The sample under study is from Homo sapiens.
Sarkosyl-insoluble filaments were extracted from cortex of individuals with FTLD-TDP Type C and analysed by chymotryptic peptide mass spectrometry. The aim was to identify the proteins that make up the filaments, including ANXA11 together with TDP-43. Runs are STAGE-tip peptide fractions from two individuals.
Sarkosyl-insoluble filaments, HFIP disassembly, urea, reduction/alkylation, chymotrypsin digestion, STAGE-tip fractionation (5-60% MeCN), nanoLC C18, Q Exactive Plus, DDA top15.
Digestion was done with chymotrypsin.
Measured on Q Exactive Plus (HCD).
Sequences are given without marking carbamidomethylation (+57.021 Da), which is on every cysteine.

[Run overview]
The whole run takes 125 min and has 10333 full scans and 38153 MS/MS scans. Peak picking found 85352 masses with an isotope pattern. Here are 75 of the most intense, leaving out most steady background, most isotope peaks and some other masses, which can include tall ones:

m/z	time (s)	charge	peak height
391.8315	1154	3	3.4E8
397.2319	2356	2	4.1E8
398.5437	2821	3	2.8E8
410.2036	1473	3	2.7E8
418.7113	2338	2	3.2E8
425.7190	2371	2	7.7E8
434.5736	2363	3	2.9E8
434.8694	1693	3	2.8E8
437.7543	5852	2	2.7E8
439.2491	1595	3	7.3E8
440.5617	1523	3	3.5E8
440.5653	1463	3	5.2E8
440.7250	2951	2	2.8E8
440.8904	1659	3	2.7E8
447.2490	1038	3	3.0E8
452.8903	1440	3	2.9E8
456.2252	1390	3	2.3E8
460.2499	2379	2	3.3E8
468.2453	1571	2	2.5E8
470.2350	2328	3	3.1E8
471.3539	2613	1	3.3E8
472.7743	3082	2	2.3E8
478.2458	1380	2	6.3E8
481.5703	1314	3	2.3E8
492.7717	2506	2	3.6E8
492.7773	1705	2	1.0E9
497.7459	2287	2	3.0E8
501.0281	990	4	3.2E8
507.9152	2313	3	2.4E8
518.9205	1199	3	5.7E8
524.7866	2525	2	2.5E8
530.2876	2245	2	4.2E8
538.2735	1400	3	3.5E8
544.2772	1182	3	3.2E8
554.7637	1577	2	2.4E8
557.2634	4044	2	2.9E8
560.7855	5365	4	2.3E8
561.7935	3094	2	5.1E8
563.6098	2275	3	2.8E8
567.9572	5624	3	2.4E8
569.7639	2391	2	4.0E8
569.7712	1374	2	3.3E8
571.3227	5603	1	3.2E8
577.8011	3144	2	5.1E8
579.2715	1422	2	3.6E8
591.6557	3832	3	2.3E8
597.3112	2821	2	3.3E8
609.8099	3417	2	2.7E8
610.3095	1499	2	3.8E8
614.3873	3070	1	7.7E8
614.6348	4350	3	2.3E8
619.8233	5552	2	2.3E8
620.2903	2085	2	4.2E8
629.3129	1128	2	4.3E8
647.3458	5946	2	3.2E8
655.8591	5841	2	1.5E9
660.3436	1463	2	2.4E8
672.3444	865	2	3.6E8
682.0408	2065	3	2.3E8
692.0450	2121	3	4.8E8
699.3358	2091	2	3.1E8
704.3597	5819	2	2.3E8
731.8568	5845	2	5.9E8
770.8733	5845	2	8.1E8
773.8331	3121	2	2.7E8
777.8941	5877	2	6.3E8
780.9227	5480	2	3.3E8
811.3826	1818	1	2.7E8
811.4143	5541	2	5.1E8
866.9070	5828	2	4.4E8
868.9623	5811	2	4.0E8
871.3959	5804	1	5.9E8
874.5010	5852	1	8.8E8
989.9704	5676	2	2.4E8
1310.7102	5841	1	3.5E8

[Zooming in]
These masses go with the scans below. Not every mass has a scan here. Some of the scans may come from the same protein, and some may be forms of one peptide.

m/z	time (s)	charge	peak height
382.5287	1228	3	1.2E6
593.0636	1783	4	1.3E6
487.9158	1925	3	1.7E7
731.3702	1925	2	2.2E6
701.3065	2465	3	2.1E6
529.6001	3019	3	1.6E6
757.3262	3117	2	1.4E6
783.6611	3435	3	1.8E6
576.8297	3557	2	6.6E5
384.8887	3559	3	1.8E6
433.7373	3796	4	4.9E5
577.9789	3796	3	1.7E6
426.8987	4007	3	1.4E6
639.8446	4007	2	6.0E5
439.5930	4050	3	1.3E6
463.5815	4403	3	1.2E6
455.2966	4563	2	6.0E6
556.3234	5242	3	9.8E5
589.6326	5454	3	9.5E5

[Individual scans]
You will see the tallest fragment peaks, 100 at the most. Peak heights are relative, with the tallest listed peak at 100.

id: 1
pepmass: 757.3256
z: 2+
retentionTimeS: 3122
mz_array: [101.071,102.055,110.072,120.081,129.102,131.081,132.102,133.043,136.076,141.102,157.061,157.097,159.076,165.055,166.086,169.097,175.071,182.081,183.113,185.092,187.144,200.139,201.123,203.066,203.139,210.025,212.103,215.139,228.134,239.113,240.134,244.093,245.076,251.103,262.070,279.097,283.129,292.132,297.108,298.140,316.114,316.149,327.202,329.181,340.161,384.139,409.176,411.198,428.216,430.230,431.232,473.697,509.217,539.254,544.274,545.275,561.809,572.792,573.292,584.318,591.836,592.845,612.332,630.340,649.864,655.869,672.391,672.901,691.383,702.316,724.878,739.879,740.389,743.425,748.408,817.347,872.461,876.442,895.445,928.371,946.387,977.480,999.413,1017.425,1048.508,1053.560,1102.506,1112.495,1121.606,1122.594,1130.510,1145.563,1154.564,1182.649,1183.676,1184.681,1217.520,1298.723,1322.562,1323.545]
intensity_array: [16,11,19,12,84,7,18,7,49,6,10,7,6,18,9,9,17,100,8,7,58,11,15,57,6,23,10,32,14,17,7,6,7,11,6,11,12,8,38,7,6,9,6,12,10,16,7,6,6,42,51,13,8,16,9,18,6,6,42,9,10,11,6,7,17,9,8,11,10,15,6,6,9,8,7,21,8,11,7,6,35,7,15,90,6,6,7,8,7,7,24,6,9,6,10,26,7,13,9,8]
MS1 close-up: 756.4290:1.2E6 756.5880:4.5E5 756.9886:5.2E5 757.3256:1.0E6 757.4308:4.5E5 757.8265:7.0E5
Top hit: THTAQYDEAISDY, high
Peak assignments: 101.071 is imm(Q), 102.055 is imm(E), 110.072 is imm(H), 136.076 is imm(Y), 182.081 is y1+, 239.113 is b2+, 279.097 is y2-H2O+, 297.108 is y2+, 298.140 is int ISD-H2O, 316.114 is int DEA, 316.149 is int ISD, 340.161 is b3+, 384.139 is y3+, 409.176 is b7++, 411.198 is b4+, 473.697 is b8++, 509.217 is b9++, 539.254 is b5+, 702.316 is b6+, 817.347 is b7+, 928.371 is b8-H2O+, 946.387 is b8+, 999.413 is b9-H2O+, 1017.425 is b9+, 1102.506 is a10+, 1112.495 is b10-H2O+, 1130.510 is b10+

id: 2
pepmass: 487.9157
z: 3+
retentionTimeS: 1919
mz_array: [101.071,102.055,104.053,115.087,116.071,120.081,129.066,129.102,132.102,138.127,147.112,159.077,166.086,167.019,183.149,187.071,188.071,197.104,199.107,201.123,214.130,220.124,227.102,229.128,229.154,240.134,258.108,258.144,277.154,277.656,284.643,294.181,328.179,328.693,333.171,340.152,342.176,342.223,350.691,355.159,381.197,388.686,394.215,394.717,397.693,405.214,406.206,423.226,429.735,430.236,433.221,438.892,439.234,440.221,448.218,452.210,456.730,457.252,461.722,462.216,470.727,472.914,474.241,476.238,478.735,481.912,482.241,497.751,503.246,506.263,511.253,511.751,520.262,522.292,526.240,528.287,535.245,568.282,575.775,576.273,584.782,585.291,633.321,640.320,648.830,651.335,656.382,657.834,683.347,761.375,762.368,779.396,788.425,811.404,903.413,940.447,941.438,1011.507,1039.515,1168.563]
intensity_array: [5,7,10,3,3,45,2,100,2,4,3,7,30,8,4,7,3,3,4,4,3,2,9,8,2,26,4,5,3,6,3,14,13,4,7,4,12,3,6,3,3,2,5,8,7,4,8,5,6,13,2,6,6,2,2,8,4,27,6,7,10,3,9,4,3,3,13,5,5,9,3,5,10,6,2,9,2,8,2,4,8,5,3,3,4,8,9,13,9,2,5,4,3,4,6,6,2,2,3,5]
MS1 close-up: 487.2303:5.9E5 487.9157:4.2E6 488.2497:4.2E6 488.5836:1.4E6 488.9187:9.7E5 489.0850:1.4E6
Top hit: GRKDPEQEVEKF, high
Peak assignments: 101.071 is imm(Q), 102.055 is imm(E), 120.081 is imm(F), 166.086 is y1+, 197.104 is b2-NH3+, 199.107 is int PE-CO, 214.130 is b2+, 220.124 is b4-H2O++, 227.102 is int PE, 229.128 is b4++, 240.134 is int EK-H2O, 258.108 is int EQ, 258.144 is int EK, 277.154 is y2-NH3+, 277.656 is b5++, 294.181 is y2+, 333.171 is b6-H2O++, 342.176 is b6++, 342.223 is b3+, 355.159 is int PEQ, 381.197 is y6-H2O++, 397.693 is b7-NH3++, 405.214 is y3-H2O+, 406.206 is b7++, 423.226 is y3+, 440.221 is b4-NH3+, 457.252 is b4+, 461.722 is b8-H2O++, 462.216 is b8-NH3++, 470.727 is b8++, 481.912 is prec-H2O+++, 482.241 is prec-NH3+++, 503.246 is y8++, 511.253 is b9-H2O++, 511.751 is b9-NH3++, 520.262 is b9++, 522.292 is y4+, 575.775 is b10-H2O++, 576.273 is b10-NH3++, 584.782 is b10++, 633.321 is y5-H2O+, 640.320 is b11-NH3++, 648.830 is b11++, 651.335 is y5+, 683.347 is b6+, 761.375 is y6-H2O+, 762.368 is y6-NH3+, 779.396 is y6+, 811.404 is b7+, 940.447 is b8+, 1039.515 is b9+, 1168.563 is b10+

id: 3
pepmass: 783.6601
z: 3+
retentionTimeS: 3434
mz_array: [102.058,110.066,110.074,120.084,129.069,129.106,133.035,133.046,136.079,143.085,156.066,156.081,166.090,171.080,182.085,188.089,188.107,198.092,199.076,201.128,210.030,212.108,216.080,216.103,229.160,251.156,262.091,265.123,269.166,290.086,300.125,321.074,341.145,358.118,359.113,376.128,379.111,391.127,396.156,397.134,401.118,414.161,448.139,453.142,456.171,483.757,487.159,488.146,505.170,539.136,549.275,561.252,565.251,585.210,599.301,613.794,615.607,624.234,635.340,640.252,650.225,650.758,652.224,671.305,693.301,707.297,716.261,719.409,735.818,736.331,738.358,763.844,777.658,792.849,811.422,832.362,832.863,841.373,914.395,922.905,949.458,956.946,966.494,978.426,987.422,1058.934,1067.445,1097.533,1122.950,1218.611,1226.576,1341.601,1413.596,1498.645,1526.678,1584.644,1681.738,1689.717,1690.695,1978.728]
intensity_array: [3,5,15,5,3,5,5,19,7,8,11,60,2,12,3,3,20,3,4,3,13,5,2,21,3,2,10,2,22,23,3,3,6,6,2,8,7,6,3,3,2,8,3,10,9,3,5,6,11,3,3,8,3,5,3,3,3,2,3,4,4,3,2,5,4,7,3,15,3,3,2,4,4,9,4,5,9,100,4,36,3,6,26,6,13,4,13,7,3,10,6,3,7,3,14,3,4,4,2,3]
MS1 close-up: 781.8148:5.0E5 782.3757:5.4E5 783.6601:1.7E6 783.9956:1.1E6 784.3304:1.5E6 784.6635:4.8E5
Top hit: NTCEYPNEDEMPNRCGIIH, high
Peak assignments: 341.145 is int PNE, 358.118 is b3-H2O+, 376.128 is b3+, 391.127 is int TCE, 453.142 is int CEY, 456.171 is int PNED, 487.159 is b4-H2O+, 488.146 is b4-NH3+, 505.170 is b4+, 549.275 is y9++, 585.210 is int PNEDE, 599.301 is y5+, 613.794 is y10++, 650.225 is b5-H2O+, 671.305 is y11++, 735.818 is y12++, 777.658 is prec-H2O+++, 792.849 is y13++, 832.362 is y14-H2O++, 832.863 is y14-NH3++, 841.373 is y14++, 914.395 is y15-NH3++, 922.905 is y15++, 949.458 is y8-NH3+, 966.494 is y8+, 978.426 is y16-H2O++, 987.422 is y16++, 1058.934 is y17-NH3++, 1067.445 is y17++, 1097.533 is y9+, 1226.576 is y10+, 1341.601 is y11+, 1681.738 is y14+

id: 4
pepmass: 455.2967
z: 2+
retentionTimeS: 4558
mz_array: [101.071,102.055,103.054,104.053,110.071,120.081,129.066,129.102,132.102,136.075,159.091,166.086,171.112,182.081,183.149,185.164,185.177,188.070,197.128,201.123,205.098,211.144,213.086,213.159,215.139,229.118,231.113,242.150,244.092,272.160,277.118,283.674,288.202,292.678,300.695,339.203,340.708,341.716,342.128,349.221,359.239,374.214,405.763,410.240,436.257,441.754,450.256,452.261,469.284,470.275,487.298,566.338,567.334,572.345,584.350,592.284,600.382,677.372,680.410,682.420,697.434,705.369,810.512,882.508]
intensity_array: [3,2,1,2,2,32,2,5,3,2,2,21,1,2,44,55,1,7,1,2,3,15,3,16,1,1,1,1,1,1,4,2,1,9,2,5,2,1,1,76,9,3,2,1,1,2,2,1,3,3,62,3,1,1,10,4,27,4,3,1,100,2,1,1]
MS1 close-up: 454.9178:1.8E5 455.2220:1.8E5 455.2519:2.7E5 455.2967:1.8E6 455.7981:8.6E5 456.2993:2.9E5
Top hit: VLPIQARL, high
Peak assignments: 101.071 is imm(Q), 132.102 is y1+, 183.149 is int LP-CO, 185.164 is a2+, 211.144 is int LP, 213.159 is b2+, 242.150 is int IQ, 288.202 is y2+, 300.695 is y5++, 339.203 is int PIQ, 340.708 is y6-NH3++, 349.221 is y6++, 359.239 is y3+, 405.763 is y7++, 410.240 is int PIQA, 469.284 is y4-H2O+, 470.275 is y4-NH3+, 487.298 is y4+, 566.338 is int PIQAR, 600.382 is y5+, 680.410 is y6-NH3+, 697.434 is y6+, 810.512 is y7+

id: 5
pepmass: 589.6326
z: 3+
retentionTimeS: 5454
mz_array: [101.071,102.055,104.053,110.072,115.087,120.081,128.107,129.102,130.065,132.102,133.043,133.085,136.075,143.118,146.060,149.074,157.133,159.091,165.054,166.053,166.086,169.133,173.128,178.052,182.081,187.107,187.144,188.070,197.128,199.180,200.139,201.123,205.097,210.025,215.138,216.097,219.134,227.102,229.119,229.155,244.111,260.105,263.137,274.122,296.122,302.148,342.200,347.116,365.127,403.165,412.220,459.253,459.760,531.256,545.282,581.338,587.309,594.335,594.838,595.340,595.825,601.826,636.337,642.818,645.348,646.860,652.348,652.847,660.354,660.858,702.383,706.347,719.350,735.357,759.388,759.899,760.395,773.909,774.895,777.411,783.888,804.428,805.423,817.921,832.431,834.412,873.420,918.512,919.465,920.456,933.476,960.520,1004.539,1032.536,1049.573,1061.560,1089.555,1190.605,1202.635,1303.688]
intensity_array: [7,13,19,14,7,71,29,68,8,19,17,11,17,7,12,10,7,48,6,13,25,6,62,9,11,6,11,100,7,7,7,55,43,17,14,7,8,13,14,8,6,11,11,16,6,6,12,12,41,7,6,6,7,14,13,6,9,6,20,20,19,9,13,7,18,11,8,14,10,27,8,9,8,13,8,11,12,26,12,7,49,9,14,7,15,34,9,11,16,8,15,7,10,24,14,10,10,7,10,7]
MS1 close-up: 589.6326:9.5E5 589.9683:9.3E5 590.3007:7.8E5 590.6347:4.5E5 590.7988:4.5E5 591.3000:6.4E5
Top hit: VTFDRSVNIKEICW, high
Peak assignments: 102.055 is imm(E), 120.081 is imm(F), 133.043 is imm(C(cam)), 159.091 is imm(W), 173.128 is a2+, 201.123 is b2+, 205.097 is y1+, 347.116 is y2-H2O+, 365.127 is y2+, 403.165 is int EIC, 531.256 is int KEIC, 636.337 is b11-H2O++, 645.348 is b11++, 652.847 is y10++, 706.347 is b6+, 735.357 is y5+, 774.895 is y12-H2O++, 783.888 is y12++, 805.423 is b7+, 834.412 is y13++, 919.465 is b8+, 1032.536 is b9+, 1061.560 is y8+

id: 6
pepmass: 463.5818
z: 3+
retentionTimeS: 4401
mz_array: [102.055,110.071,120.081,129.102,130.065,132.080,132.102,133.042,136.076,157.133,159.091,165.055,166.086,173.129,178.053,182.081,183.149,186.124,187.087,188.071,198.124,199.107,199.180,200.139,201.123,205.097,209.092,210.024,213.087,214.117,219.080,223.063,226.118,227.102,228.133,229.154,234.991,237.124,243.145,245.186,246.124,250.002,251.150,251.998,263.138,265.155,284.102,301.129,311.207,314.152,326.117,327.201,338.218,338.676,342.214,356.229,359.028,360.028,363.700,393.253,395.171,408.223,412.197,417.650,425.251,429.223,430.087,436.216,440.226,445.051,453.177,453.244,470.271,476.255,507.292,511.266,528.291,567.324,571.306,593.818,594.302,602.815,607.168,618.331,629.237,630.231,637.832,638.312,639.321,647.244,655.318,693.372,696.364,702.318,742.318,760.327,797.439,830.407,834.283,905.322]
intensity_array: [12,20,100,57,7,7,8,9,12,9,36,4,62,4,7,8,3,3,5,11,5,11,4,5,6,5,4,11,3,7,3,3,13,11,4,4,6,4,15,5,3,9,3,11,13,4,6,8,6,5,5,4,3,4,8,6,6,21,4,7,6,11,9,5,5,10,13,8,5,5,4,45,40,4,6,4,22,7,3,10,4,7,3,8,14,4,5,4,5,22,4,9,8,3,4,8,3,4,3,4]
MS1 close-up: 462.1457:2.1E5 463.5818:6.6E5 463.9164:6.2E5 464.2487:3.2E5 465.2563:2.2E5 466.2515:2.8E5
Top hit: KNLNPEWNKVF, high
Peak assignments: 102.055 is imm(E), 120.081 is imm(F), 159.091 is imm(W), 166.086 is y1+, 226.118 is b2-NH3+, 243.145 is b2+, 265.155 is y2+, 338.218 is b3-H2O+, 338.676 is y5-NH3++, 342.214 is int NKV, 356.229 is b3+, 393.253 is y3+, 429.223 is int WNK, 453.244 is b4-NH3+, 470.271 is b4+, 507.292 is y4+, 528.291 is int WNKV, 567.324 is b5+, 655.318 is int PEWNK, 693.372 is y5+, 696.364 is b6+

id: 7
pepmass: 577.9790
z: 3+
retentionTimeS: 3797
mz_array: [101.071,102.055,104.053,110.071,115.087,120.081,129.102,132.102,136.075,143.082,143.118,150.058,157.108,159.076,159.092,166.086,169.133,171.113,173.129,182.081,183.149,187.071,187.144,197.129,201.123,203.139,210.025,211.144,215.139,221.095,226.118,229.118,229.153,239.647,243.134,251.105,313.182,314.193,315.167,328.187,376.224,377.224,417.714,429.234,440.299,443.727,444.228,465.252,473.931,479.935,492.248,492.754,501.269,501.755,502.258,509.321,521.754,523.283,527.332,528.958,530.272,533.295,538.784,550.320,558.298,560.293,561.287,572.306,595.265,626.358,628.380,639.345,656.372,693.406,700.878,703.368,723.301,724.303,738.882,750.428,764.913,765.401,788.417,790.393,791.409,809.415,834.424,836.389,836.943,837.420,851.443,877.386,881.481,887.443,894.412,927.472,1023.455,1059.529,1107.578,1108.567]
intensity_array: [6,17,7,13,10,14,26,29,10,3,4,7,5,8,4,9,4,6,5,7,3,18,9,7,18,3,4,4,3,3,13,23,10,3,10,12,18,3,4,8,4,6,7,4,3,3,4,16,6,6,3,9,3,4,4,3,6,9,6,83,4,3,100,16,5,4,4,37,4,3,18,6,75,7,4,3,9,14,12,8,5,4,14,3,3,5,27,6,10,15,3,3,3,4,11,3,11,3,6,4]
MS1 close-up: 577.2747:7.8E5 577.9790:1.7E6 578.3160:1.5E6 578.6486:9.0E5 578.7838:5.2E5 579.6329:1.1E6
Top hit: RVALSEPQPERRFF, high
Peak assignments: 101.071 is imm(Q), 102.055 is imm(E), 120.081 is b2-NH3++, 166.086 is y1+, 313.182 is y4++, 417.714 is y6-NH3++, 440.299 is b4+, 509.321 is b5-H2O+, 527.332 is b5+, 530.272 is y8-NH3++, 538.784 is y8++, 572.306 is prec-NH3+++, 628.380 is a6+, 639.345 is b6-NH3+, 656.372 is b6+, 703.368 is y11++, 738.882 is y12++, 788.417 is y13++, 834.424 is y6-NH3+, 851.443 is y6+, 881.481 is b8+, 1059.529 is y8-NH3+, 1107.578 is b10+

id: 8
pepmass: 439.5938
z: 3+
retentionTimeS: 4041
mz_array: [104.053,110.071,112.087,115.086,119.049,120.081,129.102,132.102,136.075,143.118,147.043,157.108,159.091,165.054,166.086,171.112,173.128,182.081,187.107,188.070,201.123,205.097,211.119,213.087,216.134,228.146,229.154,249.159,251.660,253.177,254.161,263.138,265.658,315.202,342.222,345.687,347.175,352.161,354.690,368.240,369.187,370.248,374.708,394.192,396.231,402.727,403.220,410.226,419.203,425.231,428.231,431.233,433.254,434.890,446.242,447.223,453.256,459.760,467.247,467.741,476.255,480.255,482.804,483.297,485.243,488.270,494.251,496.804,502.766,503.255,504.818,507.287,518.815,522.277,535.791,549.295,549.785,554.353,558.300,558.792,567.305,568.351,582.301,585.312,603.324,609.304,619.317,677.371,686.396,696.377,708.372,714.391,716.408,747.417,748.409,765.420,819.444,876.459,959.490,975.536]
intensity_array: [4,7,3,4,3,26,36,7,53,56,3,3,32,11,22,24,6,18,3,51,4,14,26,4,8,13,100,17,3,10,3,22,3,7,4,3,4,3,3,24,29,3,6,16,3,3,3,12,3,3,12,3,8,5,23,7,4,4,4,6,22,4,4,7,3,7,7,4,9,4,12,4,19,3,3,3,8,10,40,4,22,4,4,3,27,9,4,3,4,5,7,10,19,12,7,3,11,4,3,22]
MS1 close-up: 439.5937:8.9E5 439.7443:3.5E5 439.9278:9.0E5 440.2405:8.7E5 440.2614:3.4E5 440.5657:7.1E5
Top hit: KHVSPAGAAVGIPL, high
Peak assignments: 110.071 is imm(H), 132.102 is y1+, 229.154 is y2+, 374.708 is b8++, 410.226 is b9++, 459.760 is b10++, 488.270 is b11++, 603.324 is b6-NH3+, 677.371 is b7+, 748.409 is b8+, 819.444 is b9+, 975.536 is b11+
Another precursor seems to contribute: YLRPPSF/2 at m/z 440.24, with 166.086 is y1+, 433.254 is b3+, 447.223 is y4+, 714.391 is b6+, 716.408 is y6+

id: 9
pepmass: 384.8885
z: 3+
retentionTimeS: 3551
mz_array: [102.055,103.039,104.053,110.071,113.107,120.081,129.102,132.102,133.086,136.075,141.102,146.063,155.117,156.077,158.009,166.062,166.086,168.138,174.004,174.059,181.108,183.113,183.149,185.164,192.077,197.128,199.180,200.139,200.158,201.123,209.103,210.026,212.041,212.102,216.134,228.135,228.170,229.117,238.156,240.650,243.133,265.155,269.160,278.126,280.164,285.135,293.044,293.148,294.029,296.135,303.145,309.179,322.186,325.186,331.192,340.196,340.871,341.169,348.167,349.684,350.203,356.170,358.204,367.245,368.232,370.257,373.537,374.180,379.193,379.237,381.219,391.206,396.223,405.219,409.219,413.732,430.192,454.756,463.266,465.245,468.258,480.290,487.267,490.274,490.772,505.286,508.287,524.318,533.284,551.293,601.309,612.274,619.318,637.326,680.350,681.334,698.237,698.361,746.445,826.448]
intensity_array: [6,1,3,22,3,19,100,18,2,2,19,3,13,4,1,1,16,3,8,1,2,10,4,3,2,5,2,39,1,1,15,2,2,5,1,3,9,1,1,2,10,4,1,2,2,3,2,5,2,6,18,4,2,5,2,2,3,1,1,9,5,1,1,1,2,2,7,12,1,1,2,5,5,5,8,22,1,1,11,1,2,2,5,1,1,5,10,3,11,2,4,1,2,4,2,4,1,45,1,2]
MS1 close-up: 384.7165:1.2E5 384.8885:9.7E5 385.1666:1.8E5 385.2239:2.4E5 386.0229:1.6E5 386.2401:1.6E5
Top hit: NIVKPNIAHF, high
Peak assignments: 110.071 is imm(H), 120.081 is imm(F), 166.086 is y1+, 200.139 is a2+, 228.135 is b2+, 285.135 is y2-H2O+, 303.145 is y2+, 309.179 is y8+++, 322.186 is int IAH, 325.186 is b6-NH3++, 340.196 is int KPN, 341.169 is y6-NH3++, 349.684 is y6++, 356.170 is y3-H2O+, 374.180 is y3+, 396.223 is int PNIA, 405.219 is y7-NH3++, 413.732 is y7++, 454.756 is y8-NH3++, 463.266 is y8++, 487.267 is y4+, 533.284 is int PNIAH, 601.309 is y5+, 681.334 is y6-NH3+, 698.361 is y6+

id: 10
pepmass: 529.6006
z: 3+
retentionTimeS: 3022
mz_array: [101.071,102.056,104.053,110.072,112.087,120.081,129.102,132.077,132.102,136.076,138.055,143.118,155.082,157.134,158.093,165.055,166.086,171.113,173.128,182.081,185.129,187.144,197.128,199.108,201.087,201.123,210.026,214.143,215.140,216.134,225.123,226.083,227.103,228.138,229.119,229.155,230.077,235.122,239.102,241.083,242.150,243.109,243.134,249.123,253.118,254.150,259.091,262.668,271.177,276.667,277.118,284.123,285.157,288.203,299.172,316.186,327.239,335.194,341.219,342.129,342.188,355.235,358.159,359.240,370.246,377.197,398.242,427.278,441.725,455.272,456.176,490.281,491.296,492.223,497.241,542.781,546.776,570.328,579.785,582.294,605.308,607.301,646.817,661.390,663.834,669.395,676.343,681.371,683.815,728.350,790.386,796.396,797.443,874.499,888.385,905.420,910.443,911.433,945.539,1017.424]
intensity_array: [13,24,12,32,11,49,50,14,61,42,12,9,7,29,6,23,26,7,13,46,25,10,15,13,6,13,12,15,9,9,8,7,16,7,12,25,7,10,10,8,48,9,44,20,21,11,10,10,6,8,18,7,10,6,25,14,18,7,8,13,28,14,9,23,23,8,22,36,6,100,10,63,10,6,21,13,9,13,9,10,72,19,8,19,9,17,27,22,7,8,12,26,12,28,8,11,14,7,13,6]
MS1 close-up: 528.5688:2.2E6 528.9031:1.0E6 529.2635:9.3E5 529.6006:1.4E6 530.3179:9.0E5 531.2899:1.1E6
Top hit: ARNIPEDNADMARL picked at isotope +1, fairly high
Peak assignments: 102.056 is imm(E), 104.053 is imm(M), 112.087 is imm(R-NH3), 132.102 is y1+, 228.138 is b4++, 271.177 is y2-NH3+, 276.667 is b5++, 288.203 is y2+, 342.129 is int PED, 342.188 is b3+, 359.240 is y3+, 427.278 is a4+, 455.272 is b4+, 456.176 is int PEDN, 490.281 is y4+, 605.308 is y5+, 676.343 is y6+, 681.371 is b6+, 790.386 is y7+, 796.396 is b7+, 888.385 is y8-NH3+, 905.420 is y8+, 910.443 is b8+, 1017.424 is y9-NH3+

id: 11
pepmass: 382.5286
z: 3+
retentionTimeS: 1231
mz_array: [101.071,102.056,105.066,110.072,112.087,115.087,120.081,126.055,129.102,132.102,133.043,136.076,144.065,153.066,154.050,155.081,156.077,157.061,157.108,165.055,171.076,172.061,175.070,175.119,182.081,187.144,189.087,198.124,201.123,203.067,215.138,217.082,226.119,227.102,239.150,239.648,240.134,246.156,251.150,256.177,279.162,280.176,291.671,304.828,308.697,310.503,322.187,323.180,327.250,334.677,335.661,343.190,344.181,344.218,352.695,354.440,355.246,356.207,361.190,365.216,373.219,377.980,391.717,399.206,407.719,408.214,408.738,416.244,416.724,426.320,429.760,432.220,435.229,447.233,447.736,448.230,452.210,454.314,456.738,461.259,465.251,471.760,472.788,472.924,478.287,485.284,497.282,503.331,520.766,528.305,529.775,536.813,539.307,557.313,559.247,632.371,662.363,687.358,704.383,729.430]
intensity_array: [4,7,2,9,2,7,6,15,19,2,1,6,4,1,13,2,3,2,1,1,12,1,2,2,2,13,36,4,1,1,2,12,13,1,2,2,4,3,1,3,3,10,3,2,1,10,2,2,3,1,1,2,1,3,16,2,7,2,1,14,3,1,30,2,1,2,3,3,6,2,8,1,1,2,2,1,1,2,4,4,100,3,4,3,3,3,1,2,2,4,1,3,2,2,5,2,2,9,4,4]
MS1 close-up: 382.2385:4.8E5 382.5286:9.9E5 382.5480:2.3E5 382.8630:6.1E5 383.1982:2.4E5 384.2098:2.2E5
Top hit: SEPQPERRF, high
Peak assignments: 101.071 is imm(Q), 102.056 is imm(E), 112.087 is imm(R-NH3), 120.081 is imm(F), 189.087 is a2+, 217.082 is b2+, 239.648 is y3++, 310.503 is y7+++, 322.187 is y2+, 344.181 is y5-NH3++, 352.695 is y5++, 407.719 is y6-H2O++, 408.214 is y6-NH3++, 416.724 is y6++, 452.210 is int EPQP, 456.738 is y7-NH3++, 461.259 is y3-NH3+, 465.251 is y7++, 478.287 is y3+, 520.766 is y8-H2O++, 529.775 is y8++, 539.307 is int PERR, 687.358 is y5-NH3+, 704.383 is y5+

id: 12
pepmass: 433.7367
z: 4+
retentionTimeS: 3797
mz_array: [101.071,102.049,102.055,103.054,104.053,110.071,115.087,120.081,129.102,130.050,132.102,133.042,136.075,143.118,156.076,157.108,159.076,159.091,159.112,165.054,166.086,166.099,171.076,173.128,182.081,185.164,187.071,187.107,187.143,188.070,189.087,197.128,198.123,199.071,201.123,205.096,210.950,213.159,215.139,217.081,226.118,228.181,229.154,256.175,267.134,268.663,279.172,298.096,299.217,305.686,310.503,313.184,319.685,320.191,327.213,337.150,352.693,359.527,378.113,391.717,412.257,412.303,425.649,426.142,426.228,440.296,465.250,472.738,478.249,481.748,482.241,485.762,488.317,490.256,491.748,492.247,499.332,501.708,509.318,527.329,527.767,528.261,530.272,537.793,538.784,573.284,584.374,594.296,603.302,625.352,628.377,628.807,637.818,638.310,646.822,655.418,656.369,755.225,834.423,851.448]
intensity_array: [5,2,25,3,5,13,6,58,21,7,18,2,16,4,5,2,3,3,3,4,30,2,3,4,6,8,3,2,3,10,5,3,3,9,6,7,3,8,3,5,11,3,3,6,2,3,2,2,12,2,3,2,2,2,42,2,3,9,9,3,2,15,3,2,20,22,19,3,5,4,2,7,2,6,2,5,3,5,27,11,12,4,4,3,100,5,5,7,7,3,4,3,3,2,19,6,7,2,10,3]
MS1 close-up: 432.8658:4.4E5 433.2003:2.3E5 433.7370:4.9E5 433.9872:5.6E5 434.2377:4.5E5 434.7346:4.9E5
Same neutral mass as scan 7, at another charge and at about the same time. Shared peaks include scan 7's b4+, b5+, b6+, y1+, y4++, y6+ and y8++.
Top hit: RVALSEPQPERRFF, high
Peak assignments: 101.071 is imm(Q), 102.055 is imm(E), 120.081 is b2-NH3++, 166.086 is y1+, 173.128 is int LS-CO, 189.087 is int SE-CO, 198.123 is int PQ-CO, 199.071 is int SE-H2O, 201.123 is int LS, 217.081 is int SE, 226.118 is int PQ, 228.181 is a2+, 256.175 is b2+, 299.217 is a3+, 313.184 is y4++, 319.685 is b6-H2O++, 327.213 is b3+, 359.527 is y8+++, 412.303 is a4+, 426.228 is y6++, 440.296 is b4+, 481.748 is y7-NH3++, 490.256 is y7++, 499.332 is a5+, 509.318 is b5-H2O+, 527.329 is b5+, 530.272 is y8-NH3++, 538.784 is y8++, 594.296 is y9-H2O++, 603.302 is y9++, 625.352 is y4+, 628.377 is a6+, 637.818 is y10-H2O++, 638.310 is y10-NH3++, 646.822 is y10++, 656.369 is b6+, 834.423 is y6-NH3+, 851.448 is y6+

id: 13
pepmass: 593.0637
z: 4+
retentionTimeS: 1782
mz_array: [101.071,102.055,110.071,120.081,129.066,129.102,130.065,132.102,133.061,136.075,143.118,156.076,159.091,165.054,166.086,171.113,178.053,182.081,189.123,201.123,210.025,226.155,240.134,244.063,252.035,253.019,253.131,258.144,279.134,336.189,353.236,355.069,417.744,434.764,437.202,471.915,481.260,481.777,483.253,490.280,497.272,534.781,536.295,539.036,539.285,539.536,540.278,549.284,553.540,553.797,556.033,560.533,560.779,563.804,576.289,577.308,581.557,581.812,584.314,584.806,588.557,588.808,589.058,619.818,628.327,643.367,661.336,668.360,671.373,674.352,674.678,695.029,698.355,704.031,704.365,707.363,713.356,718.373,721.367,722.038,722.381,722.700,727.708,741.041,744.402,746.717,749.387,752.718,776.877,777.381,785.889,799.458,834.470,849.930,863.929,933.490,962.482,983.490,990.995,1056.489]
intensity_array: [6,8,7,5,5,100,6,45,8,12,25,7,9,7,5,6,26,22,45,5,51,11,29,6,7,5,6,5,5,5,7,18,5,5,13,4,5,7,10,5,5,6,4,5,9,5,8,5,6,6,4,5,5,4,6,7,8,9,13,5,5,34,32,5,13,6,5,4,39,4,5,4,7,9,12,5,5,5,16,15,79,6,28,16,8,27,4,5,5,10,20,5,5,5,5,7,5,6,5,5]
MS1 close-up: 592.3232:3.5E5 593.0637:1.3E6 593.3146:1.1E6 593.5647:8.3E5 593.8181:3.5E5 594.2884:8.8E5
Top hit: KEKEKPKEEEWEKPKDAAGL, high
Peak assignments: 102.055 is imm(E), 132.102 is y1+, 159.091 is imm(W), 171.113 is y2-H2O+, 189.123 is y2+, 240.134 is b2-H2O+, 258.144 is b2+, 336.189 is y7++, 434.764 is b7++, 483.253 is int PKDAA, 490.280 is b8-H2O++, 497.272 is b4-H2O+, 540.278 is int PKDAAG, 549.284 is y10-NH3++, 563.804 is b9++, 576.289 is y15+++, 588.557 is prec-H2O++++, 588.808 is prec-NH3++++, 589.058 is prec-NH3++++ 13C, 619.818 is b10-NH3++, 628.327 is b10++, 643.367 is b5+, 671.373 is y7+, 704.031 is b17+++, 704.365 is b17+++ 13C, 721.367 is b11++, 727.708 is b18+++, 746.717 is b19+++, 776.877 is b12-H2O++, 777.381 is b12-NH3++, 785.889 is b12++, 799.458 is y8+, 849.930 is b13++, 863.929 is y15++, 983.490 is y17-H2O++

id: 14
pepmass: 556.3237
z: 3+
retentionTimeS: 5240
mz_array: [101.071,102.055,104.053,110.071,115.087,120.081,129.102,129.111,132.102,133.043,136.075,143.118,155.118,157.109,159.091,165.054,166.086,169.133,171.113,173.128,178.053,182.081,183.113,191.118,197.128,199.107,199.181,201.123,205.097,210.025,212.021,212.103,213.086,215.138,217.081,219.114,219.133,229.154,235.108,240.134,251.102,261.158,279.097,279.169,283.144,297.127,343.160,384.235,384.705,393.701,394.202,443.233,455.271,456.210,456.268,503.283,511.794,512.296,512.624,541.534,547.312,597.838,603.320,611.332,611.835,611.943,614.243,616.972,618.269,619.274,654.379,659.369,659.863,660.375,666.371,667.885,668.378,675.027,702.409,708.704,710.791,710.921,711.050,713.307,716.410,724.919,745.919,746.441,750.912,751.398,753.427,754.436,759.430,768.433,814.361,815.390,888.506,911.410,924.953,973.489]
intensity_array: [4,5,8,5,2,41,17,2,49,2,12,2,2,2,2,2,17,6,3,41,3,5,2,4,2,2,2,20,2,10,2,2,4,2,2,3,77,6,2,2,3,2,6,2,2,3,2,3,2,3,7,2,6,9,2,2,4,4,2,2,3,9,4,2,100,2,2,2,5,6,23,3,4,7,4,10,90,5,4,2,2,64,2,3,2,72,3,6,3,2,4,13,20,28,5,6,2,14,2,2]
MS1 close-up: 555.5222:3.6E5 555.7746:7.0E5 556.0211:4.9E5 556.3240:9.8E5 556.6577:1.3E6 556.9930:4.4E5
Top hit: RNIAPNISRAEIISL, high
Peak assignments: 102.055 is imm(E), 129.111 is a1+, 132.102 is y1+, 201.123 is y2-H2O+, 212.103 is int PN, 219.133 is y2+, 384.235 is b3+, 455.271 is b4+, 503.283 is b9-NH3++, 511.794 is b9++, 512.296 is b9++ 13C, 547.312 is b10++, 597.838 is y11-H2O++, 603.320 is b11-NH3++, 611.835 is b11++, 659.369 is b12-H2O++, 659.863 is b12-NH3++, 666.371 is b6+, 668.378 is b12++, 716.410 is b13-NH3++, 724.919 is b13++, 759.430 is b14-H2O++, 768.433 is b14++, 888.506 is y8+

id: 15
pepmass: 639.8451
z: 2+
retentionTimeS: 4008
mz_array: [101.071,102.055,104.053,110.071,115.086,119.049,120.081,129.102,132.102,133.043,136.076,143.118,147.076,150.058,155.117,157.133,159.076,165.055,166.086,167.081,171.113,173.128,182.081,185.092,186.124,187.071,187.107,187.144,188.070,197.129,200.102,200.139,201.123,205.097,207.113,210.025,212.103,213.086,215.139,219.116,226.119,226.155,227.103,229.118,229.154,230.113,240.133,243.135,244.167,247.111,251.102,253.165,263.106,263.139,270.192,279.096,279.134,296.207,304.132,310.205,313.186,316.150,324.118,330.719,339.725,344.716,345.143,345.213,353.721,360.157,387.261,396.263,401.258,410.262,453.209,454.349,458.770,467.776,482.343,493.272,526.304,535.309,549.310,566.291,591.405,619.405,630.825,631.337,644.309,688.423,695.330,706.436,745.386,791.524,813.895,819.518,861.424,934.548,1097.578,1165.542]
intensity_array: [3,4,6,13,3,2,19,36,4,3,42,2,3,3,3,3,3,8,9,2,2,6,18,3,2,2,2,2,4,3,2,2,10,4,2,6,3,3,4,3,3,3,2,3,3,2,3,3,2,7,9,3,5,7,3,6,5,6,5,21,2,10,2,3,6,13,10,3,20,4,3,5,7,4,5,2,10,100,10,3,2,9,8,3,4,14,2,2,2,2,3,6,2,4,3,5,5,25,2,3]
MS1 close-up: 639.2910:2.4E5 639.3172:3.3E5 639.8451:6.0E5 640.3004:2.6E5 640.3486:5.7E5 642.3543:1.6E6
Top hit: LRIVHSLDYY, high
Peak assignments: 110.071 is imm(H), 136.076 is imm(Y), 173.128 is int SL-CO, 182.081 is y1+, 201.123 is int SL, 229.118 is int LD, 251.102 is int DY-CO, 253.165 is b2-NH3+, 270.192 is b2+, 279.096 is int DY, 310.205 is b5++, 316.150 is int SLD, 344.716 is b6-H2O++, 345.143 is y2+, 353.721 is b6++, 401.258 is b7-H2O++, 410.262 is b7++, 453.209 is int HSLD, 454.349 is a4+, 458.770 is b8-H2O++, 467.776 is b8++, 482.343 is b4+, 549.310 is b9++, 591.405 is a5+, 619.405 is b5+, 631.337 is prec-NH3++, 688.423 is b6-H2O+, 706.436 is b6+, 791.524 is a7+, 819.518 is b7+, 934.548 is b8+

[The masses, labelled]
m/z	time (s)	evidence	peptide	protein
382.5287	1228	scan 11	SEPQPERRF	SRRT
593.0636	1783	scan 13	KEKEKPKEEEWEKPKDAAGL	SRRT
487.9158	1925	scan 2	GRKDPEQEVEKF	SRRT
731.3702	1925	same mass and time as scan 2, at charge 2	GRKDPEQEVEKF	SRRT
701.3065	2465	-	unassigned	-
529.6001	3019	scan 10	ARNIPEDNADMARL picked at isotope +1	ATIC
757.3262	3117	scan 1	THTAQYDEAISDY	ATIC
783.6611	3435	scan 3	NTCEYPNEDEMPNRCGIIH	SRRT
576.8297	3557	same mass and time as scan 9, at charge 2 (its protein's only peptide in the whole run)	NIVKPNIAHF	TAMM41 (rests on one peptide)
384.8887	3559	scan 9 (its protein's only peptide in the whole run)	NIVKPNIAHF	TAMM41 (rests on one peptide)
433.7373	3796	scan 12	RVALSEPQPERRFF	SRRT
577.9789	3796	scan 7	RVALSEPQPERRFF	SRRT
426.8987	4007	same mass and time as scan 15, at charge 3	LRIVHSLDYY	SRRT
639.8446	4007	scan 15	LRIVHSLDYY	SRRT
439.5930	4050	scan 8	KHVSPAGAAVGIPL	ATIC
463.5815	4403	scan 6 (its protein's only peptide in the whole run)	KNLNPEWNKVF	MCTP1 (or a close relative) (rests on one peptide)
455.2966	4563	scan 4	VLPIQARL	SRRT
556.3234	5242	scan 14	RNIAPNISRAEIISL	SRRT
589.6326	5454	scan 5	VTFDRSVNIKEICW	SRRT

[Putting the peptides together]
- Scans 1, 8 and 10: 3 peptides of Bifunctional purine biosynthesis protein ATIC (ATIC, P31939). These scans cover residues 78-91, 180-192 and 266-279 of its 592 residues.
- Scans 2, 3, 4, 5, 7, 11, 12, 13, 14 and 15: 9 peptides of Serrate RNA effector molecule homolog (SRRT, Q9BXP5). These scans cover residues 127-134, 391-410, 426-440, 449-462, 467-480, 616-644 and 689-700 of its 876 residues.